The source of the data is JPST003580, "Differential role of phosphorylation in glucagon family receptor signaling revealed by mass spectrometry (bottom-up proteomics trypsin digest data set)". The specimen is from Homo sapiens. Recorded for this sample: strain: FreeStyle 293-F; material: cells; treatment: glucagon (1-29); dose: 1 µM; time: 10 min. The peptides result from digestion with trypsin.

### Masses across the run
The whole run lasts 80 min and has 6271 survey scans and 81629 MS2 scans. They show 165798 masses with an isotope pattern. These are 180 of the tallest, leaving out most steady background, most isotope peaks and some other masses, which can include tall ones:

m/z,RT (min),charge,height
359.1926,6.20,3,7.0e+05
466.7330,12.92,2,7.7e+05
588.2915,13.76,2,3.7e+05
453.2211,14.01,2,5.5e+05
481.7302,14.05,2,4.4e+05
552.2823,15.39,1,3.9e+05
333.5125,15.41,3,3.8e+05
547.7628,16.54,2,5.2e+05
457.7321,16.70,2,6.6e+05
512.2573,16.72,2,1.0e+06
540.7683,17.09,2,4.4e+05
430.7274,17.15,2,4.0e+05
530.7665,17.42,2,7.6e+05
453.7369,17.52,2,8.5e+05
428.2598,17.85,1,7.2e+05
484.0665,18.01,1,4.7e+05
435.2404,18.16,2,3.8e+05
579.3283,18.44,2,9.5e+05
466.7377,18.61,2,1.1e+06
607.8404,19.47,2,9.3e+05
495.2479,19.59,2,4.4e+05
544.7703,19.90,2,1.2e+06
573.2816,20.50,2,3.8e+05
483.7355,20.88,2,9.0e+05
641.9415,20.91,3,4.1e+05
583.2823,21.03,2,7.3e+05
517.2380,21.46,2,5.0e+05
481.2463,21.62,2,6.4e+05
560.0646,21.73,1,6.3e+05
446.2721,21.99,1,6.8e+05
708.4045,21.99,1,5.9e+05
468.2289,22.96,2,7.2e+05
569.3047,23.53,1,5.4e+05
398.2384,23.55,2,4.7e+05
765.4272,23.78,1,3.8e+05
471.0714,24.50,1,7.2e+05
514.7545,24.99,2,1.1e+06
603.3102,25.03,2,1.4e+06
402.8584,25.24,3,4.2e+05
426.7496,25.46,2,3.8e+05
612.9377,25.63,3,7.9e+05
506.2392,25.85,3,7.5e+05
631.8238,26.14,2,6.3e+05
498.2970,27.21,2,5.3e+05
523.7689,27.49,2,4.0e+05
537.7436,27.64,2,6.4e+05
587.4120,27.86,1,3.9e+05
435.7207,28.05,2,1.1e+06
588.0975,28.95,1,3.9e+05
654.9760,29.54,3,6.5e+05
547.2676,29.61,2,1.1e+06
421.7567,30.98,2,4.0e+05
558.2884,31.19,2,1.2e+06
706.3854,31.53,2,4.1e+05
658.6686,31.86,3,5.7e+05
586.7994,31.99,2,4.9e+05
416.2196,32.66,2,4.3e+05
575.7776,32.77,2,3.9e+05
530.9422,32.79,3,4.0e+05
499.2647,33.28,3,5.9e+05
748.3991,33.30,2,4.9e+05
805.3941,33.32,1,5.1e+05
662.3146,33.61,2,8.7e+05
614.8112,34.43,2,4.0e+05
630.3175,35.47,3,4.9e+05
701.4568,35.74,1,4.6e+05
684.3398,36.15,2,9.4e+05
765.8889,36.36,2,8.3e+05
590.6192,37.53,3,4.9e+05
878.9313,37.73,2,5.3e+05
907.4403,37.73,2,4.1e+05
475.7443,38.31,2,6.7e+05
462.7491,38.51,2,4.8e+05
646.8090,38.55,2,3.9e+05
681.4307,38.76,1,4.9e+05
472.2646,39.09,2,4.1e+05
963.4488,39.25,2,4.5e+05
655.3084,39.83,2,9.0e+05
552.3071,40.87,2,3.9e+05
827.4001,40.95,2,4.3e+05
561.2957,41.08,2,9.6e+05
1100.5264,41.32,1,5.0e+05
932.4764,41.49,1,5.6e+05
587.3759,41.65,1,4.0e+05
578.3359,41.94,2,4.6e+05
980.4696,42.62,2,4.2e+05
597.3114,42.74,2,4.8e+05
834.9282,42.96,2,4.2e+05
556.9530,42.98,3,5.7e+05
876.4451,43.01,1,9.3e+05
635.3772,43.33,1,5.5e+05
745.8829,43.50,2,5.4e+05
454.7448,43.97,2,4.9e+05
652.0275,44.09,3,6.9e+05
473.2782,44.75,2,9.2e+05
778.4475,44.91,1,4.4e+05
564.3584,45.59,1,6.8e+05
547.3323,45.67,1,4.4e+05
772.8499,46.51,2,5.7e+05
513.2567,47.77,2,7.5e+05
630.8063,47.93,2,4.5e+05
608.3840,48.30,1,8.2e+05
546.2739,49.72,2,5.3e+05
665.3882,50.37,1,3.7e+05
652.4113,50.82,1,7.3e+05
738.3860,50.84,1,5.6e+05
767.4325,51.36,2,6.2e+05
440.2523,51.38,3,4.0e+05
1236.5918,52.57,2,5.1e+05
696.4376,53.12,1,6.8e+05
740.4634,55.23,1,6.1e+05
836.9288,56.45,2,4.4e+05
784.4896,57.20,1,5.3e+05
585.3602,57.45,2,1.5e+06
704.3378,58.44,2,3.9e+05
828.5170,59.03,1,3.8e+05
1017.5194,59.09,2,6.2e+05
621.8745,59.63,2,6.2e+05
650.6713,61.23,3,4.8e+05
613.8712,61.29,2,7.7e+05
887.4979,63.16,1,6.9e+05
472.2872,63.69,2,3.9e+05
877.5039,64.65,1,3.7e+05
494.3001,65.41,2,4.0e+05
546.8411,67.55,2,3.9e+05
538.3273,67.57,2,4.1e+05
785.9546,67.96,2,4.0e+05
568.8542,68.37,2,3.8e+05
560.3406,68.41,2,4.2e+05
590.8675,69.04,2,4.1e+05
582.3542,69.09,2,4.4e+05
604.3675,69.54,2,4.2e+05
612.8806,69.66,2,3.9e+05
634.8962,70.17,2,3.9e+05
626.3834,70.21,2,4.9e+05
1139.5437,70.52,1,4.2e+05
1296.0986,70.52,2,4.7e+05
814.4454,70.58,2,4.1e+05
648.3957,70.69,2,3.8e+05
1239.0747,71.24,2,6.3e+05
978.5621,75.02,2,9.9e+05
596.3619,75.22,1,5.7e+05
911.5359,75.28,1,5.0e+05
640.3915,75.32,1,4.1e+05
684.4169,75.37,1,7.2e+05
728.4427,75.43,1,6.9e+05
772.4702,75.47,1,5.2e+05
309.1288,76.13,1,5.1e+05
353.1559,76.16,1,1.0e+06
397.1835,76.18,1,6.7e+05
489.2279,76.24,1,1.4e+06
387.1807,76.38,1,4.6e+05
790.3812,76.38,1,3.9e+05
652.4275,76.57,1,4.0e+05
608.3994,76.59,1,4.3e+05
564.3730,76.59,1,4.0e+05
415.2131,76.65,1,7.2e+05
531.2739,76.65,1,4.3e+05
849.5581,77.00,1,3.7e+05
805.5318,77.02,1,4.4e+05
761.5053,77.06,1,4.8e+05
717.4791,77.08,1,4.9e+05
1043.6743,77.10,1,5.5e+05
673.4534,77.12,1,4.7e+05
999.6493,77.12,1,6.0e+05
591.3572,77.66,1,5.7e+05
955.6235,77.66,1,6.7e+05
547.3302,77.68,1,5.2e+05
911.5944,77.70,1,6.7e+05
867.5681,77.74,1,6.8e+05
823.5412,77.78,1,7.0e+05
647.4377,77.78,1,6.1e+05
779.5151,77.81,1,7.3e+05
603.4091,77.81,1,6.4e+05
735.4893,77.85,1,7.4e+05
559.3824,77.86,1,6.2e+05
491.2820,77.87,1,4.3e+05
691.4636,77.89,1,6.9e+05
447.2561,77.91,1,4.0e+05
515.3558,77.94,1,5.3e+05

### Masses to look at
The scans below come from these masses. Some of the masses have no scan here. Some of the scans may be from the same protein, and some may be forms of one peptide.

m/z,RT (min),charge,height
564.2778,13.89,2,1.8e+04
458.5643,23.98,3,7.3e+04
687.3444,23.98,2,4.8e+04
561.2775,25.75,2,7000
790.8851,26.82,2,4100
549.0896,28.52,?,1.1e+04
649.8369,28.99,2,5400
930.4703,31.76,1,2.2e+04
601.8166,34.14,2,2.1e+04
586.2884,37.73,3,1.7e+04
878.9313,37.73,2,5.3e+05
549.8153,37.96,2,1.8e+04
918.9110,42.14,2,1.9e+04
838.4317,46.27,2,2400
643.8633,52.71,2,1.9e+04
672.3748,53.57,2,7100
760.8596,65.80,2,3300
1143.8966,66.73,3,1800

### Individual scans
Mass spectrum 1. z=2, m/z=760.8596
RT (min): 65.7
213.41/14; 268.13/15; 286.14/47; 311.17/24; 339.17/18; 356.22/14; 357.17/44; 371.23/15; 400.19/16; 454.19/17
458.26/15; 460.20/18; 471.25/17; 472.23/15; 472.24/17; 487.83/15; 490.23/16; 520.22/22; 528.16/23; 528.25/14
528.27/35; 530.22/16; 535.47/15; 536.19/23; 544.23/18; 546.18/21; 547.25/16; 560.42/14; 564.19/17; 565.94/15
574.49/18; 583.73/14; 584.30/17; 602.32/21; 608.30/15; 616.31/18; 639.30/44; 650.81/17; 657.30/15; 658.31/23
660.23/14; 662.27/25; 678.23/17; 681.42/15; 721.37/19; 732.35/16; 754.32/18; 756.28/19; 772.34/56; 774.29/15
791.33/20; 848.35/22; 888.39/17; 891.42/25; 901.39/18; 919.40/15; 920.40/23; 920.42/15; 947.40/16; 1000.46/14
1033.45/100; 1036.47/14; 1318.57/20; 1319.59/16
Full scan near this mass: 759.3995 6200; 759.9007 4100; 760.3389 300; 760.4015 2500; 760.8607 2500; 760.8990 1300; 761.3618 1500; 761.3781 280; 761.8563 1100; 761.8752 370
Potential peptides:
1) LLEDGEDFNLGDAL, confident
Ion assignments: {"602.32": "y6", "356.22": "b3", "471.25": "b4", "528.27": "b5", "657.30": "b6", "772.34": "b7", "919.40": "b8", "1033.45": "b9", "1318.57": "b12", "357.17": "y4-H2O", "584.30": "y6-H2O", "732.35": "y7-NH3", "639.30": "b6-H2O", "754.32": "b7-H2O", "901.39": "b8-H2O", "286.14": "internal LGD", "490.23": "internal DFNL"}

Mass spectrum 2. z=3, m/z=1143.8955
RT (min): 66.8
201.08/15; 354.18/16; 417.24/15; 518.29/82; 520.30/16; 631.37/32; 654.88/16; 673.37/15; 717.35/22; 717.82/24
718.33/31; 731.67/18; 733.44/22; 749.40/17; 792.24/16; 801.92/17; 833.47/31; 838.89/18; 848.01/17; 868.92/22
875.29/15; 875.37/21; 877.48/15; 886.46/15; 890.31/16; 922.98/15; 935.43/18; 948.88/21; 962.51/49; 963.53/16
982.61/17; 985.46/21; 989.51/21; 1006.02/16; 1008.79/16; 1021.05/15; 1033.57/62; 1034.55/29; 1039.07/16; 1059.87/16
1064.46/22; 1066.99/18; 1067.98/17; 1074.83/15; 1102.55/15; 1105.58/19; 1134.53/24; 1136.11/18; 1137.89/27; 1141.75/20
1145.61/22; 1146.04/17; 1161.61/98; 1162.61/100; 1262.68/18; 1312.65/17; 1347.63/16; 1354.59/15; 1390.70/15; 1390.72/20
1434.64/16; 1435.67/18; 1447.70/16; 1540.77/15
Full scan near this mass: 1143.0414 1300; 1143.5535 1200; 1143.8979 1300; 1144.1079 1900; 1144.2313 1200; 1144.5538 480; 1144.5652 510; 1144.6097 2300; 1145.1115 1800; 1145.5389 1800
Potential peptides:
1) YWSQQIEESTTVVTTQSAEVGAAETTLTELR as its M+1 isotope, probable
Ion assignments: {"417.24": "y3", "518.29": "y4", "631.37": "y5", "833.47": "y7", "962.51": "y8", "1161.61": "y11", "935.43": "b7", "1064.46": "b8", "1434.64": "b12-H2O", "1137.89": "p-NH3^3", "1162.61": "y11 13C"}

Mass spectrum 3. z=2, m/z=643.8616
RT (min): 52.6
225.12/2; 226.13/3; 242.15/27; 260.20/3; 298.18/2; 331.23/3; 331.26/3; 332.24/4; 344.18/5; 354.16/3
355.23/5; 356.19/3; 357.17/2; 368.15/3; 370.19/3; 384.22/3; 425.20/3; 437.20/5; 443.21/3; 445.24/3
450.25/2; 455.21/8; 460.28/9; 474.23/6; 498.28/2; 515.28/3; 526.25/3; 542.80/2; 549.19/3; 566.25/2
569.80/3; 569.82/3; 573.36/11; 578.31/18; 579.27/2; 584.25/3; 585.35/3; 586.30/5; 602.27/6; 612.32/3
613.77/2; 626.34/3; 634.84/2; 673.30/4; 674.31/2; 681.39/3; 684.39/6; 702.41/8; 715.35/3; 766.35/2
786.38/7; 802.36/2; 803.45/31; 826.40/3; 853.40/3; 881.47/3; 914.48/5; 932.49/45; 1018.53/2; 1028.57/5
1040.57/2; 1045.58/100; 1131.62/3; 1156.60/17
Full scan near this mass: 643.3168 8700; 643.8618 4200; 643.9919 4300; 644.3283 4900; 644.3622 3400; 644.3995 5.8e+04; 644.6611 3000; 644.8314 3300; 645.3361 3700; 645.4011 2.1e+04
Potential peptides:
1) LQLETEIEALK, confident
Ion assignments: {"260.20": "y2", "331.23": "y3", "460.28": "y4", "573.36": "y5", "702.41": "y6", "803.45": "y7", "932.49": "y8", "1045.58": "y9", "242.15": "b2", "355.23": "b3", "684.39": "y6-H2O", "914.48": "y8-H2O", "1028.57": "y9-NH3", "1156.60": "y10-NH3", "578.31": "y10-H2O^2", "225.12": "b2-NH3", "443.21": "internal EIEA"}

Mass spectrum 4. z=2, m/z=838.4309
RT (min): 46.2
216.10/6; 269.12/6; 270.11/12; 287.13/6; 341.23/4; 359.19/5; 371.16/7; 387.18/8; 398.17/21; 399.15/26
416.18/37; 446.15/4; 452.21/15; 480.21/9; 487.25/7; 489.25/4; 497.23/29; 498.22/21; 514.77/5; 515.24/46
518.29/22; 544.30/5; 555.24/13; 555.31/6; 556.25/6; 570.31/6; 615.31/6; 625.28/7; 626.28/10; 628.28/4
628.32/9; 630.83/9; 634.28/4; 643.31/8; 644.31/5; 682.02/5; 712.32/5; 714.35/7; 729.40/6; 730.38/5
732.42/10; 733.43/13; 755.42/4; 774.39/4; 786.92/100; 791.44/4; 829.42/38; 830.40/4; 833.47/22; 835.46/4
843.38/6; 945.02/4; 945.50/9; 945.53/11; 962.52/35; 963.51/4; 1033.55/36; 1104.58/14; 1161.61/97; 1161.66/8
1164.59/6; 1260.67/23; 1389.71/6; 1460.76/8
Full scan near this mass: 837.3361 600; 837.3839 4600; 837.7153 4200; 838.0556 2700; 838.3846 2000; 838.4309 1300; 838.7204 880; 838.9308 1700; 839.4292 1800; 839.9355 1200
Potential peptides:
1) QSAEVGAAETTLTELR, confident
Ion assignments: {"518.29": "y4", "732.42": "y6", "833.47": "y7", "962.52": "y8", "1033.55": "y9", "1104.58": "y10", "1161.61": "y11", "1260.67": "y12", "630.83": "y12^2", "1389.71": "y13", "1460.76": "y14", "774.39": "y15^2", "216.10": "b2", "287.13": "b3", "416.18": "b4", "515.24": "b5", "643.31": "b7", "714.35": "b8", "843.38": "b9", "945.50": "y8-NH3", "269.12": "b3-H2O", "270.11": "b3-NH3", "398.17": "b4-H2O", "399.15": "b4-NH3", "497.23": "b5-H2O", "498.22": "b5-NH3", "555.24": "b6-NH3", "625.28": "b7-H2O", "626.28": "b7-NH3", "487.25": "a5", "615.31": "a7", "829.42": "p-H2O^2"}

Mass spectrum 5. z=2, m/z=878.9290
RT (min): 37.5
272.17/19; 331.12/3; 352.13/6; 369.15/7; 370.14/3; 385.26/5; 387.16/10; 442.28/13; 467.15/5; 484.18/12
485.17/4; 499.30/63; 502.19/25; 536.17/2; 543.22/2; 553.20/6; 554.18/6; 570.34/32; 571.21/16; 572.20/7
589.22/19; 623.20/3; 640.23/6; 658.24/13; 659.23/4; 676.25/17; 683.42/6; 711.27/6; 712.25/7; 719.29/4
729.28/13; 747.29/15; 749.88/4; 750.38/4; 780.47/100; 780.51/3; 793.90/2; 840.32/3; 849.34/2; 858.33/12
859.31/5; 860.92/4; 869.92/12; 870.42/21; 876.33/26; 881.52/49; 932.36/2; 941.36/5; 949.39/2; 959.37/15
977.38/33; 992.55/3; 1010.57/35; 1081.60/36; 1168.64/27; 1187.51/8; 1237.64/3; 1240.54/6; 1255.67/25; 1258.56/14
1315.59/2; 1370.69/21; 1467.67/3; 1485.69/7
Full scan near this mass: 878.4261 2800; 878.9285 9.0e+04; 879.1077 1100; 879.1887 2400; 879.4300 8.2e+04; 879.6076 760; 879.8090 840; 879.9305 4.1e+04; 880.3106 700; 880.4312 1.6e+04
Potential peptides:
1) GGGSQDSSAETPLAGGLPR, confident
Ion assignments: {"272.17": "y2", "385.26": "y3", "442.28": "y4", "499.30": "y5", "570.34": "y6", "683.42": "y7", "780.47": "y8", "881.52": "y9", "1010.57": "y10", "1081.60": "y11", "1168.64": "y12", "1255.67": "y13", "1370.69": "y14", "749.88": "y15^2", "387.16": "b5", "502.19": "b6", "589.22": "b7", "676.25": "b8", "747.29": "b9", "876.33": "b10", "977.38": "b11", "1187.51": "b13", "1258.56": "b14", "1315.59": "b15", "1485.69": "b17", "992.55": "y10-H2O", "1237.64": "y13-H2O", "369.15": "b5-H2O", "370.14": "b5-NH3", "484.18": "b6-H2O", "571.21": "b7-H2O", "572.20": "b7-NH3", "658.24": "b8-H2O", "659.23": "b8-NH3", "729.28": "b9-H2O", "858.33": "b10-H2O", "859.31": "b10-NH3", "959.37": "b11-H2O", "1240.54": "b14-H2O", "1467.67": "b17-H2O", "719.29": "a9", "949.39": "a11", "869.92": "p-H2O^2", "870.42": "p-NH3^2", "331.12": "internal SQD", "750.38": "y15^2 13C"}

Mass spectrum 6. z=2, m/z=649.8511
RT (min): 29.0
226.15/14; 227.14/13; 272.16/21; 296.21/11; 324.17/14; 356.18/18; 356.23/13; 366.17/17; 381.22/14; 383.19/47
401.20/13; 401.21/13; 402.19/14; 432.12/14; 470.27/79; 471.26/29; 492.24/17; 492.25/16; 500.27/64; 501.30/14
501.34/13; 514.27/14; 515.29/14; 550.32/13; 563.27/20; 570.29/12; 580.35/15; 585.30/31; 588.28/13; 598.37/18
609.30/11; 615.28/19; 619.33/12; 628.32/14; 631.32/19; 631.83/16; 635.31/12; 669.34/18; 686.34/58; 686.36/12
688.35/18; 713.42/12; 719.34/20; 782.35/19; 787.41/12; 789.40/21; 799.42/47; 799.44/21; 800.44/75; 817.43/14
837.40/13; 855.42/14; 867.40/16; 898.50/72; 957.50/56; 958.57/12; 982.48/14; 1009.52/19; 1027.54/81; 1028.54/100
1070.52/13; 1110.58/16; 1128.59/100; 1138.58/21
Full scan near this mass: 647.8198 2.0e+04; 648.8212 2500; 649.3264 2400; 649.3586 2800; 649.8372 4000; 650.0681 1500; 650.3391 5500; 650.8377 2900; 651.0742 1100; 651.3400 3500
Potential peptides:
1) [Carbamidomethyl]-LTEVLTDSHVK, likely
Ion assignments: {"470.27": "y4", "585.30": "y5", "686.34": "y6", "799.44": "y7", "898.50": "y8", "1027.54": "y9", "514.27": "y9^2", "1128.59": "y10", "272.16": "b2", "401.20": "b3", "500.27": "b4", "1009.52": "y9-H2O", "1110.58": "y10-H2O", "383.19": "b3-H2O", "324.17": "internal SHV", "1028.54": "y9 13C"}

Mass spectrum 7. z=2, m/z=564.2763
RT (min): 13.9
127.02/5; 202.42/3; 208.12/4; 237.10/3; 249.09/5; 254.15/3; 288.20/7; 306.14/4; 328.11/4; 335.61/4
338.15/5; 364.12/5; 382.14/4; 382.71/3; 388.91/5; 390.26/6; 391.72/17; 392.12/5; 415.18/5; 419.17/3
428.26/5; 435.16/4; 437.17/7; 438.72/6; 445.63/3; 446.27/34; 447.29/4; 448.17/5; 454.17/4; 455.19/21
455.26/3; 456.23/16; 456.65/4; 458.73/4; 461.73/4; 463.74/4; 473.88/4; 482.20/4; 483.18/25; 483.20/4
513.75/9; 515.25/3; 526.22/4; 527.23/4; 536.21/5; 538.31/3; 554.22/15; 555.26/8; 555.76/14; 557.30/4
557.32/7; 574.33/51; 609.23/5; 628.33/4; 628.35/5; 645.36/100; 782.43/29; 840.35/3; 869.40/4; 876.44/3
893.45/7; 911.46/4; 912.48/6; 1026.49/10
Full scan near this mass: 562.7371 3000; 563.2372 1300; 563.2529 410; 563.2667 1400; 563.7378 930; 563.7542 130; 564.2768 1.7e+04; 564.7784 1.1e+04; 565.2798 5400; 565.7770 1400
Potential peptides:
1) TDEHAQGTLR, confident
Ion assignments: {"288.20": "y2", "446.27": "y4", "574.33": "y5", "645.36": "y6", "782.43": "y7", "391.72": "y7^2", "911.46": "y8", "456.23": "y8^2", "1026.49": "y9", "513.75": "y9^2", "483.18": "b4", "554.22": "b5", "840.35": "b8", "428.26": "y4-H2O", "557.30": "y5-NH3", "628.33": "y6-NH3", "382.71": "y7-H2O^2", "893.45": "y8-H2O", "328.11": "b3-H2O", "536.21": "b5-H2O", "455.19": "a4", "526.22": "a5", "555.26": "p-H2O^2", "555.76": "p-NH3^2", "338.15": "internal EHA", "364.12": "internal DEH-H2O", "382.14": "internal DEH"}

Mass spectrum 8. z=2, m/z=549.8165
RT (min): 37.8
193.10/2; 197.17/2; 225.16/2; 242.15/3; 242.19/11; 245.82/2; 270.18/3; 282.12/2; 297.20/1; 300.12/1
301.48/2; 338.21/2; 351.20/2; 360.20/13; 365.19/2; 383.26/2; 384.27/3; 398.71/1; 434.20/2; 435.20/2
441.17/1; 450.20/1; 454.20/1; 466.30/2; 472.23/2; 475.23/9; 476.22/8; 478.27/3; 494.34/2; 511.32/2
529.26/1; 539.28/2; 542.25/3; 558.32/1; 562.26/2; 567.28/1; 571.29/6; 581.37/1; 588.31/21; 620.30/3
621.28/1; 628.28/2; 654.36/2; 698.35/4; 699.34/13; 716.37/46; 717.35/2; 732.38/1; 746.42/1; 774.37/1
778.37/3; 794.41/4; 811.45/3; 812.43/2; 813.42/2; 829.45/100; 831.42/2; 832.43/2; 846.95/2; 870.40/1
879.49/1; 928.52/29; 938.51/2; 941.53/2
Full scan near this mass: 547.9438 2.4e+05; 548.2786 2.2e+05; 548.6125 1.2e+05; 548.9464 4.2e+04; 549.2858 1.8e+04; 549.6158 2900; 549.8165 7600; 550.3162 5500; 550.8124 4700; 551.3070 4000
Potential peptides:
1) [Carbamidomethyl]-IVLQIDNAR, probable
Ion assignments: {"360.20": "y3", "475.23": "y4", "588.31": "y5", "716.37": "y6", "829.45": "y7", "928.52": "y8", "270.18": "b2", "383.26": "b3", "511.32": "b4", "571.29": "y5-NH3", "698.35": "y6-H2O", "699.34": "y6-NH3", "811.45": "y7-H2O", "812.43": "y7-NH3", "242.19": "a2", "242.15": "internal LQ"}

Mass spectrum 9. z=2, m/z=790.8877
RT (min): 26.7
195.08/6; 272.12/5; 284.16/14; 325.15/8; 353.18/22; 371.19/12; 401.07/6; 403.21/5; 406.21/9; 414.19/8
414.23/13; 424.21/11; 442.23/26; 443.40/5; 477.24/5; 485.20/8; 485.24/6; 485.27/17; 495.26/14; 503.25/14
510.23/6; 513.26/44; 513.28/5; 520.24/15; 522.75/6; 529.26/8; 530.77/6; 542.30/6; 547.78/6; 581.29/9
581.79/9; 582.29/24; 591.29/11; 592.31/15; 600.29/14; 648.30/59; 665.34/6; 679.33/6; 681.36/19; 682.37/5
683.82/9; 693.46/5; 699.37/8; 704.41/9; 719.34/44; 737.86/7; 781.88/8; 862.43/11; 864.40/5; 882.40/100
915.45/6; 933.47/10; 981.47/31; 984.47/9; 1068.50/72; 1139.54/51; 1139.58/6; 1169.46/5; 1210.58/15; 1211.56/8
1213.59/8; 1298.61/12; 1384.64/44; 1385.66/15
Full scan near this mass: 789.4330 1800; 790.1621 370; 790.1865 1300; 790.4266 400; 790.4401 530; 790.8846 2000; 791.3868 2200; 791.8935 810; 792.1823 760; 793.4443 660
Potential peptides:
1) PVSSAASVYAGAGGSGSR, confident
Ion assignments: {"406.21": "y4", "520.24": "y6", "591.29": "y7", "648.30": "y8", "719.34": "y9", "882.40": "y10", "981.47": "y11", "1068.50": "y12", "1139.54": "y13", "1210.58": "y14", "1384.64": "y16", "284.16": "b3", "371.19": "b4", "442.23": "b5", "513.26": "b6", "600.29": "b7", "699.37": "b8", "862.43": "b9", "933.47": "b10", "683.82": "y16-H2O^2", "353.18": "b4-H2O", "424.21": "b5-H2O", "495.26": "b6-H2O", "582.29": "b7-H2O", "681.36": "b8-H2O", "915.45": "b10-H2O", "414.23": "a5", "781.88": "p-H2O^2"}

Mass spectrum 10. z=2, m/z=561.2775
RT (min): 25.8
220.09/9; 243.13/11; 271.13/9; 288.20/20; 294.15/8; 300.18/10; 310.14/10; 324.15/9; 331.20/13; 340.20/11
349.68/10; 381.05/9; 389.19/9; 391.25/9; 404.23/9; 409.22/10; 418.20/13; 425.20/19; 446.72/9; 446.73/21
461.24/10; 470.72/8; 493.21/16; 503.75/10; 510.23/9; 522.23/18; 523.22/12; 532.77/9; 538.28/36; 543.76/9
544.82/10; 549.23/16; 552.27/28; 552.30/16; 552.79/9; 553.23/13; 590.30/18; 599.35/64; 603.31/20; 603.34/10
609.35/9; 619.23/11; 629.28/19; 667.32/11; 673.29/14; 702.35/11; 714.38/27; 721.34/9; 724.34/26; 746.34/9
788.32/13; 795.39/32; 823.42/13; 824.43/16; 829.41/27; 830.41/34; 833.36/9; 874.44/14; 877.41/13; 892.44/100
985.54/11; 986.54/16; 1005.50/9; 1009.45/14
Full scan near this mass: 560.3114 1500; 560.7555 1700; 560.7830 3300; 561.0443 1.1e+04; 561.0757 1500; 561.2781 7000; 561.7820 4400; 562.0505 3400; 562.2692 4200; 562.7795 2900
Potential peptides:
1) QTPAGELYDK, confident
Ion assignments: {"425.20": "y3", "538.28": "y4", "667.32": "y5", "724.34": "y6", "795.39": "y7", "892.44": "y8", "446.72": "y8^2", "389.19": "y7-H2O^2", "310.14": "b3-NH3", "552.27": "p-H2O^2"}

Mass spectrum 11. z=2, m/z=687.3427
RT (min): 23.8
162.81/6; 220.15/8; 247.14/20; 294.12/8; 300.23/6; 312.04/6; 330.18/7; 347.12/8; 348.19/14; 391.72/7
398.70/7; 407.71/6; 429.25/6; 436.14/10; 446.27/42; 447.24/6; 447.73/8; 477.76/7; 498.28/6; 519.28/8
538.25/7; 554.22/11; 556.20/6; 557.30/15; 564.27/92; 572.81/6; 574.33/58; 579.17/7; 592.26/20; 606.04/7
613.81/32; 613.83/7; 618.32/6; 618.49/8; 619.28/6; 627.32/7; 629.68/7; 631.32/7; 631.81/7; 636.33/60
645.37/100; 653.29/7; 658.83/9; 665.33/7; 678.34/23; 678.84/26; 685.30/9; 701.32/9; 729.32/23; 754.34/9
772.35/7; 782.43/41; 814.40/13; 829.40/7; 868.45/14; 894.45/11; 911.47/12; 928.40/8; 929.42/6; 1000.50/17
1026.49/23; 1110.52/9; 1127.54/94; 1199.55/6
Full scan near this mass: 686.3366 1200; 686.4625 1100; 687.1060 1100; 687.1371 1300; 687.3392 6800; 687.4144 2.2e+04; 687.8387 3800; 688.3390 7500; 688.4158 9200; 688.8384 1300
Against scan 7, the neutral mass is about 246.13 Da heavier. The peaks in common include scan 7's y4, y5, y6, y7, y7^2, y8 and y9. Shifted by that mass: scan 7's b4 to 729.32 (b6 here).
Potential peptides:
1) FVTDEHAQGTLR, confident
Ion assignments: {"446.27": "y4", "574.33": "y5", "645.37": "y6", "782.43": "y7", "391.72": "y7^2", "911.47": "y8", "1026.49": "y9", "1127.54": "y10", "564.27": "y10^2", "613.81": "y11^2", "247.14": "b2", "348.19": "b3", "592.26": "b5", "729.32": "b6", "1199.55": "b11", "429.25": "y4-NH3", "557.30": "y5-NH3", "894.45": "y8-NH3", "447.24": "y8-H2O^2", "447.73": "y8-NH3^2", "1110.52": "y10-NH3", "330.18": "b3-H2O", "701.32": "a6", "678.34": "p-H2O^2", "678.84": "p-NH3^2"}

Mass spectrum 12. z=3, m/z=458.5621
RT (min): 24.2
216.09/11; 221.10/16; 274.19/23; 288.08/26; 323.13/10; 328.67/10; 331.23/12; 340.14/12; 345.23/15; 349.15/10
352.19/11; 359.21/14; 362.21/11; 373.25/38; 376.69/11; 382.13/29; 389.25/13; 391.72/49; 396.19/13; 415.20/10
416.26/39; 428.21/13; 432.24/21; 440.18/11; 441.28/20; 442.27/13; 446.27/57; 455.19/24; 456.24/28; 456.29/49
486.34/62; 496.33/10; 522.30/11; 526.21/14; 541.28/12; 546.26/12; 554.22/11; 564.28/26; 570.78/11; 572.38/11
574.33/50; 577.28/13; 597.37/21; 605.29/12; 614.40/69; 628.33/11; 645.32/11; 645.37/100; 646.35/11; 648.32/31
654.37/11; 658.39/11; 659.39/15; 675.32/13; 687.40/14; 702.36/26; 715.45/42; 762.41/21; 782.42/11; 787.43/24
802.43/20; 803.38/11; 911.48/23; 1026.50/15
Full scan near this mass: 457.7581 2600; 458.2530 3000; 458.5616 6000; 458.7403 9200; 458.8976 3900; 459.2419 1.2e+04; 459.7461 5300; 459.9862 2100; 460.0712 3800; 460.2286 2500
Same neutral mass as scan 11, in a different charge state and at about the same time. Recurring here: that scan's y4, y5, y6, y7, y7^2, y8, y9 and y10^2.
Potential peptides:
1) FVTDEHAQGTLR, confident
Ion assignments: {"389.25": "y3", "446.27": "y4", "574.33": "y5", "645.37": "y6", "782.42": "y7", "391.72": "y7^2", "911.48": "y8", "456.24": "y8^2", "1026.50": "y9", "564.28": "y10^2", "605.29": "y11-NH3^2"}

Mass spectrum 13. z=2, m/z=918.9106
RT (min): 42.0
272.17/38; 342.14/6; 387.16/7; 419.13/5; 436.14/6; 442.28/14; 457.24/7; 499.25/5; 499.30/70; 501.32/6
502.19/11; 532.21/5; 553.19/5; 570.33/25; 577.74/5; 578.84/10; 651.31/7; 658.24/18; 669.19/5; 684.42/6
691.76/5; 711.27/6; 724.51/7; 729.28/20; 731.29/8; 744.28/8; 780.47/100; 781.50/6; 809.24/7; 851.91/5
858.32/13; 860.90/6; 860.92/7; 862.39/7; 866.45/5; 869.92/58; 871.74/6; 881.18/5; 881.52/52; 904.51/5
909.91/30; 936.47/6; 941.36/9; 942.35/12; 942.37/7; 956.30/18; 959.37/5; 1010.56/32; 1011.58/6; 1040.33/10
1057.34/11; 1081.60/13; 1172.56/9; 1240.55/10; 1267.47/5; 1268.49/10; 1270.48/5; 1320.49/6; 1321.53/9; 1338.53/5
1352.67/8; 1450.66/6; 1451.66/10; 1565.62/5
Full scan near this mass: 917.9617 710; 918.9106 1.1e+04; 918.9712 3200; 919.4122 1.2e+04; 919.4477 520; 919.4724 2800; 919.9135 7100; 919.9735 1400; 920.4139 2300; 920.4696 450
Against scan 5, the neutral mass is about 79.96 Da heavier. The peaks in common include that scan's y2, y4, y5, y6, y8, y9, y10 and y11. Moved by the same mass: scan 5's b7 to 669.19, b10 to 956.30, b11 to 1057.34, b13 to 1267.47, b14 to 1338.53.
Potential peptides:
1) GGGSQDS[Phospho]SAETPLAGGLPR, possible
2) GGGSQDSS[Phospho]AETPLAGGLPR, possible
Same sequence; the site is what is uncertain.
Ion assignments for the first candidate: {"272.17": "y2", "442.28": "y4", "499.30": "y5", "570.33": "y6", "780.47": "y8", "881.52": "y9", "1010.56": "y10", "1081.60": "y11", "1450.66": "y14", "387.16": "b5", "502.19": "b6", "669.19": "b7", "956.30": "b10", "1057.34": "b11", "1267.47": "b13", "1338.53": "b14", "1565.62": "b17", "1352.67": "y14-H3PO4", "658.24": "b8-H3PO4", "729.28": "b9-H3PO4", "809.24": "b9-H2O", "858.32": "b10-H3PO4", "959.37": "b11-H3PO4", "1040.33": "b11-NH3", "1240.55": "b14-H3PO4", "1320.49": "b14-H2O", "869.92": "p-H3PO4^2", "909.91": "p-H2O^2", "1451.66": "y14 13C"}

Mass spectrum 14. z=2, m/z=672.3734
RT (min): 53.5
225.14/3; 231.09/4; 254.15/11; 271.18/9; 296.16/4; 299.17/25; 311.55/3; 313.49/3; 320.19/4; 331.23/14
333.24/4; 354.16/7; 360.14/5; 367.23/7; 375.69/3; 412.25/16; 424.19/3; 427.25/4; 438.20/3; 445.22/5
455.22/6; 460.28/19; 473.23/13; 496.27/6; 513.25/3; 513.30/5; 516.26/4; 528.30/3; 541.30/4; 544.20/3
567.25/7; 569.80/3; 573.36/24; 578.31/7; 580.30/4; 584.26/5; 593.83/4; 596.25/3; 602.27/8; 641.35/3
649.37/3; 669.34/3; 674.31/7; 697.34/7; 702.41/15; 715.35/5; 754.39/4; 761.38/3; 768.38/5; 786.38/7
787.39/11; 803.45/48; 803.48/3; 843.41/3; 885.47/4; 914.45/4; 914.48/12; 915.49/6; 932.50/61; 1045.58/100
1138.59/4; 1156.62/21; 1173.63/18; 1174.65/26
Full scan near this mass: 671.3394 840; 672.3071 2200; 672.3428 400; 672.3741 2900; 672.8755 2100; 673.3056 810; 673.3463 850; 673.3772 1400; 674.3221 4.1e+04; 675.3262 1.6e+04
Compared with scan 3, this peptide measures about 57.02 Da heavier. Recurring here: that scan's y3, y4, y5, y6, y7, y8 and y9. Shifted by that mass: scan 3's b2 to 299.17, b3 to 412.25.
Potential peptides:
1) [Carbamidomethyl]-LQLETEIEALK, probable
Ion assignments: {"331.23": "y3", "460.28": "y4", "573.36": "y5", "702.41": "y6", "803.45": "y7", "932.50": "y8", "1045.58": "y9", "1173.63": "y10", "299.17": "b2", "412.25": "b3", "541.30": "b4", "914.48": "y8-H2O", "1156.62": "y10-NH3", "578.31": "y10-H2O^2", "271.18": "a2", "513.30": "a4", "231.09": "internal ET", "360.14": "internal ETE", "427.25": "internal IEAL", "473.23": "internal LETE", "1174.65": "y10 13C"}

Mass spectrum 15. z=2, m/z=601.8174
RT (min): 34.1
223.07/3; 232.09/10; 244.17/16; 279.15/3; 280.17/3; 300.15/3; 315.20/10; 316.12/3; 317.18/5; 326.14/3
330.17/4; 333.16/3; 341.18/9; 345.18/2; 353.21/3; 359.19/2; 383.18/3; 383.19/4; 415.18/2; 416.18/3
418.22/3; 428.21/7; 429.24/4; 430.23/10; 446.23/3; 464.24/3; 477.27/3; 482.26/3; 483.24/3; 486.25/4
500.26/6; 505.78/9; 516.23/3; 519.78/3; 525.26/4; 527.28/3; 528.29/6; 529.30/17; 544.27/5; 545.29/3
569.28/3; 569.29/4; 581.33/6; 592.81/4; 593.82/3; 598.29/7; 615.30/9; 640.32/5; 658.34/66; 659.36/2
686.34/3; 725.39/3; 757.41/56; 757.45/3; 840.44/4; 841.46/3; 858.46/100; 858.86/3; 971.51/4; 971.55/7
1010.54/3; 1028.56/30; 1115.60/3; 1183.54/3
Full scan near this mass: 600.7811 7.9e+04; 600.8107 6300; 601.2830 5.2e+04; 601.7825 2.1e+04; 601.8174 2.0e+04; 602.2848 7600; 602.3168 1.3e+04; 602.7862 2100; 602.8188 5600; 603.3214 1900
Potential peptides:
1) SSGLTVEVDAPK, confident
Ion assignments: {"244.17": "y2", "315.20": "y3", "430.23": "y4", "529.30": "y5", "658.34": "y6", "757.41": "y7", "858.46": "y8", "971.55": "y9", "1028.56": "y10", "1115.60": "y11", "232.09": "b3", "345.18": "b4", "446.23": "b5", "545.29": "b6", "640.32": "y6-H2O", "840.44": "y8-H2O", "477.27": "y9-H2O^2", "1010.54": "y10-H2O", "505.78": "y10-H2O^2", "428.21": "b5-H2O", "527.28": "b6-H2O", "592.81": "p-H2O^2", "330.17": "internal TVE", "359.19": "internal SGLT", "383.19": "internal VDAP", "415.18": "internal EVDA", "429.24": "internal TVEV"}

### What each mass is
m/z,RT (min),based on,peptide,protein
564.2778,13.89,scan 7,TDEHAQGTLR,GCGR
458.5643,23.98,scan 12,FVTDEHAQGTLR,GCGR
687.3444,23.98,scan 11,FVTDEHAQGTLR,GCGR
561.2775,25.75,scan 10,QTPAGELYDK,GCN1
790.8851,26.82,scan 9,PVSSAASVYAGAGGSGSR,KRT18 (or a close relative)
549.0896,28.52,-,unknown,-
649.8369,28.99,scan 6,[Carbamidomethyl]-LTEVLTDSHVK (uncertain),"GCN1, if the peptide is right"
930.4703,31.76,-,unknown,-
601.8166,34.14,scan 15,SSGLTVEVDAPK,KRT18 (or a close relative)
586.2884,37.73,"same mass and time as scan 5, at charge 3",GGGSQDSSAETPLAGGLPR,GCGR
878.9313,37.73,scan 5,GGGSQDSSAETPLAGGLPR,GCGR
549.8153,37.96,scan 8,[Carbamidomethyl]-IVLQIDNAR,KRT18 (or a close relative)
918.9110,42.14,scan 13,GGGSQDS[Phospho]SAETPLAGGLPR (site uncertain),GCGR
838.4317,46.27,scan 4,QSAEVGAAETTLTELR,KRT18 (or a close relative)
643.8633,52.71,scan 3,LQLETEIEALK,KRT18 (or a close relative)
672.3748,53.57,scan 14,[Carbamidomethyl]-LQLETEIEALK,KRT18 (or a close relative)
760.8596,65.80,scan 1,LLEDGEDFNLGDAL,KRT18 (or a close relative)
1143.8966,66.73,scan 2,YWSQQIEESTTVVTTQSAEVGAAETTLTELR as its M+1 isotope,KRT18 (or a close relative)

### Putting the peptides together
- Scans 1, 2, 3, 4, 8, 9, 14 and 15: 7 peptides of Keratin, type I cytoskeletal 18 (KRT18, P05783). These scans cover residues 28-45, 150-158, 197-207, 230-241, 270-300 and 383-396 of its 430 residues. 1 of the peptides could also come from a close relative.
- Scans 5, 7, 11, 12 and 13: 3 peptides of Glucagon receptor (GCGR, P47871). These scans cover residues 367-378 and 453-471 of its 477 residues.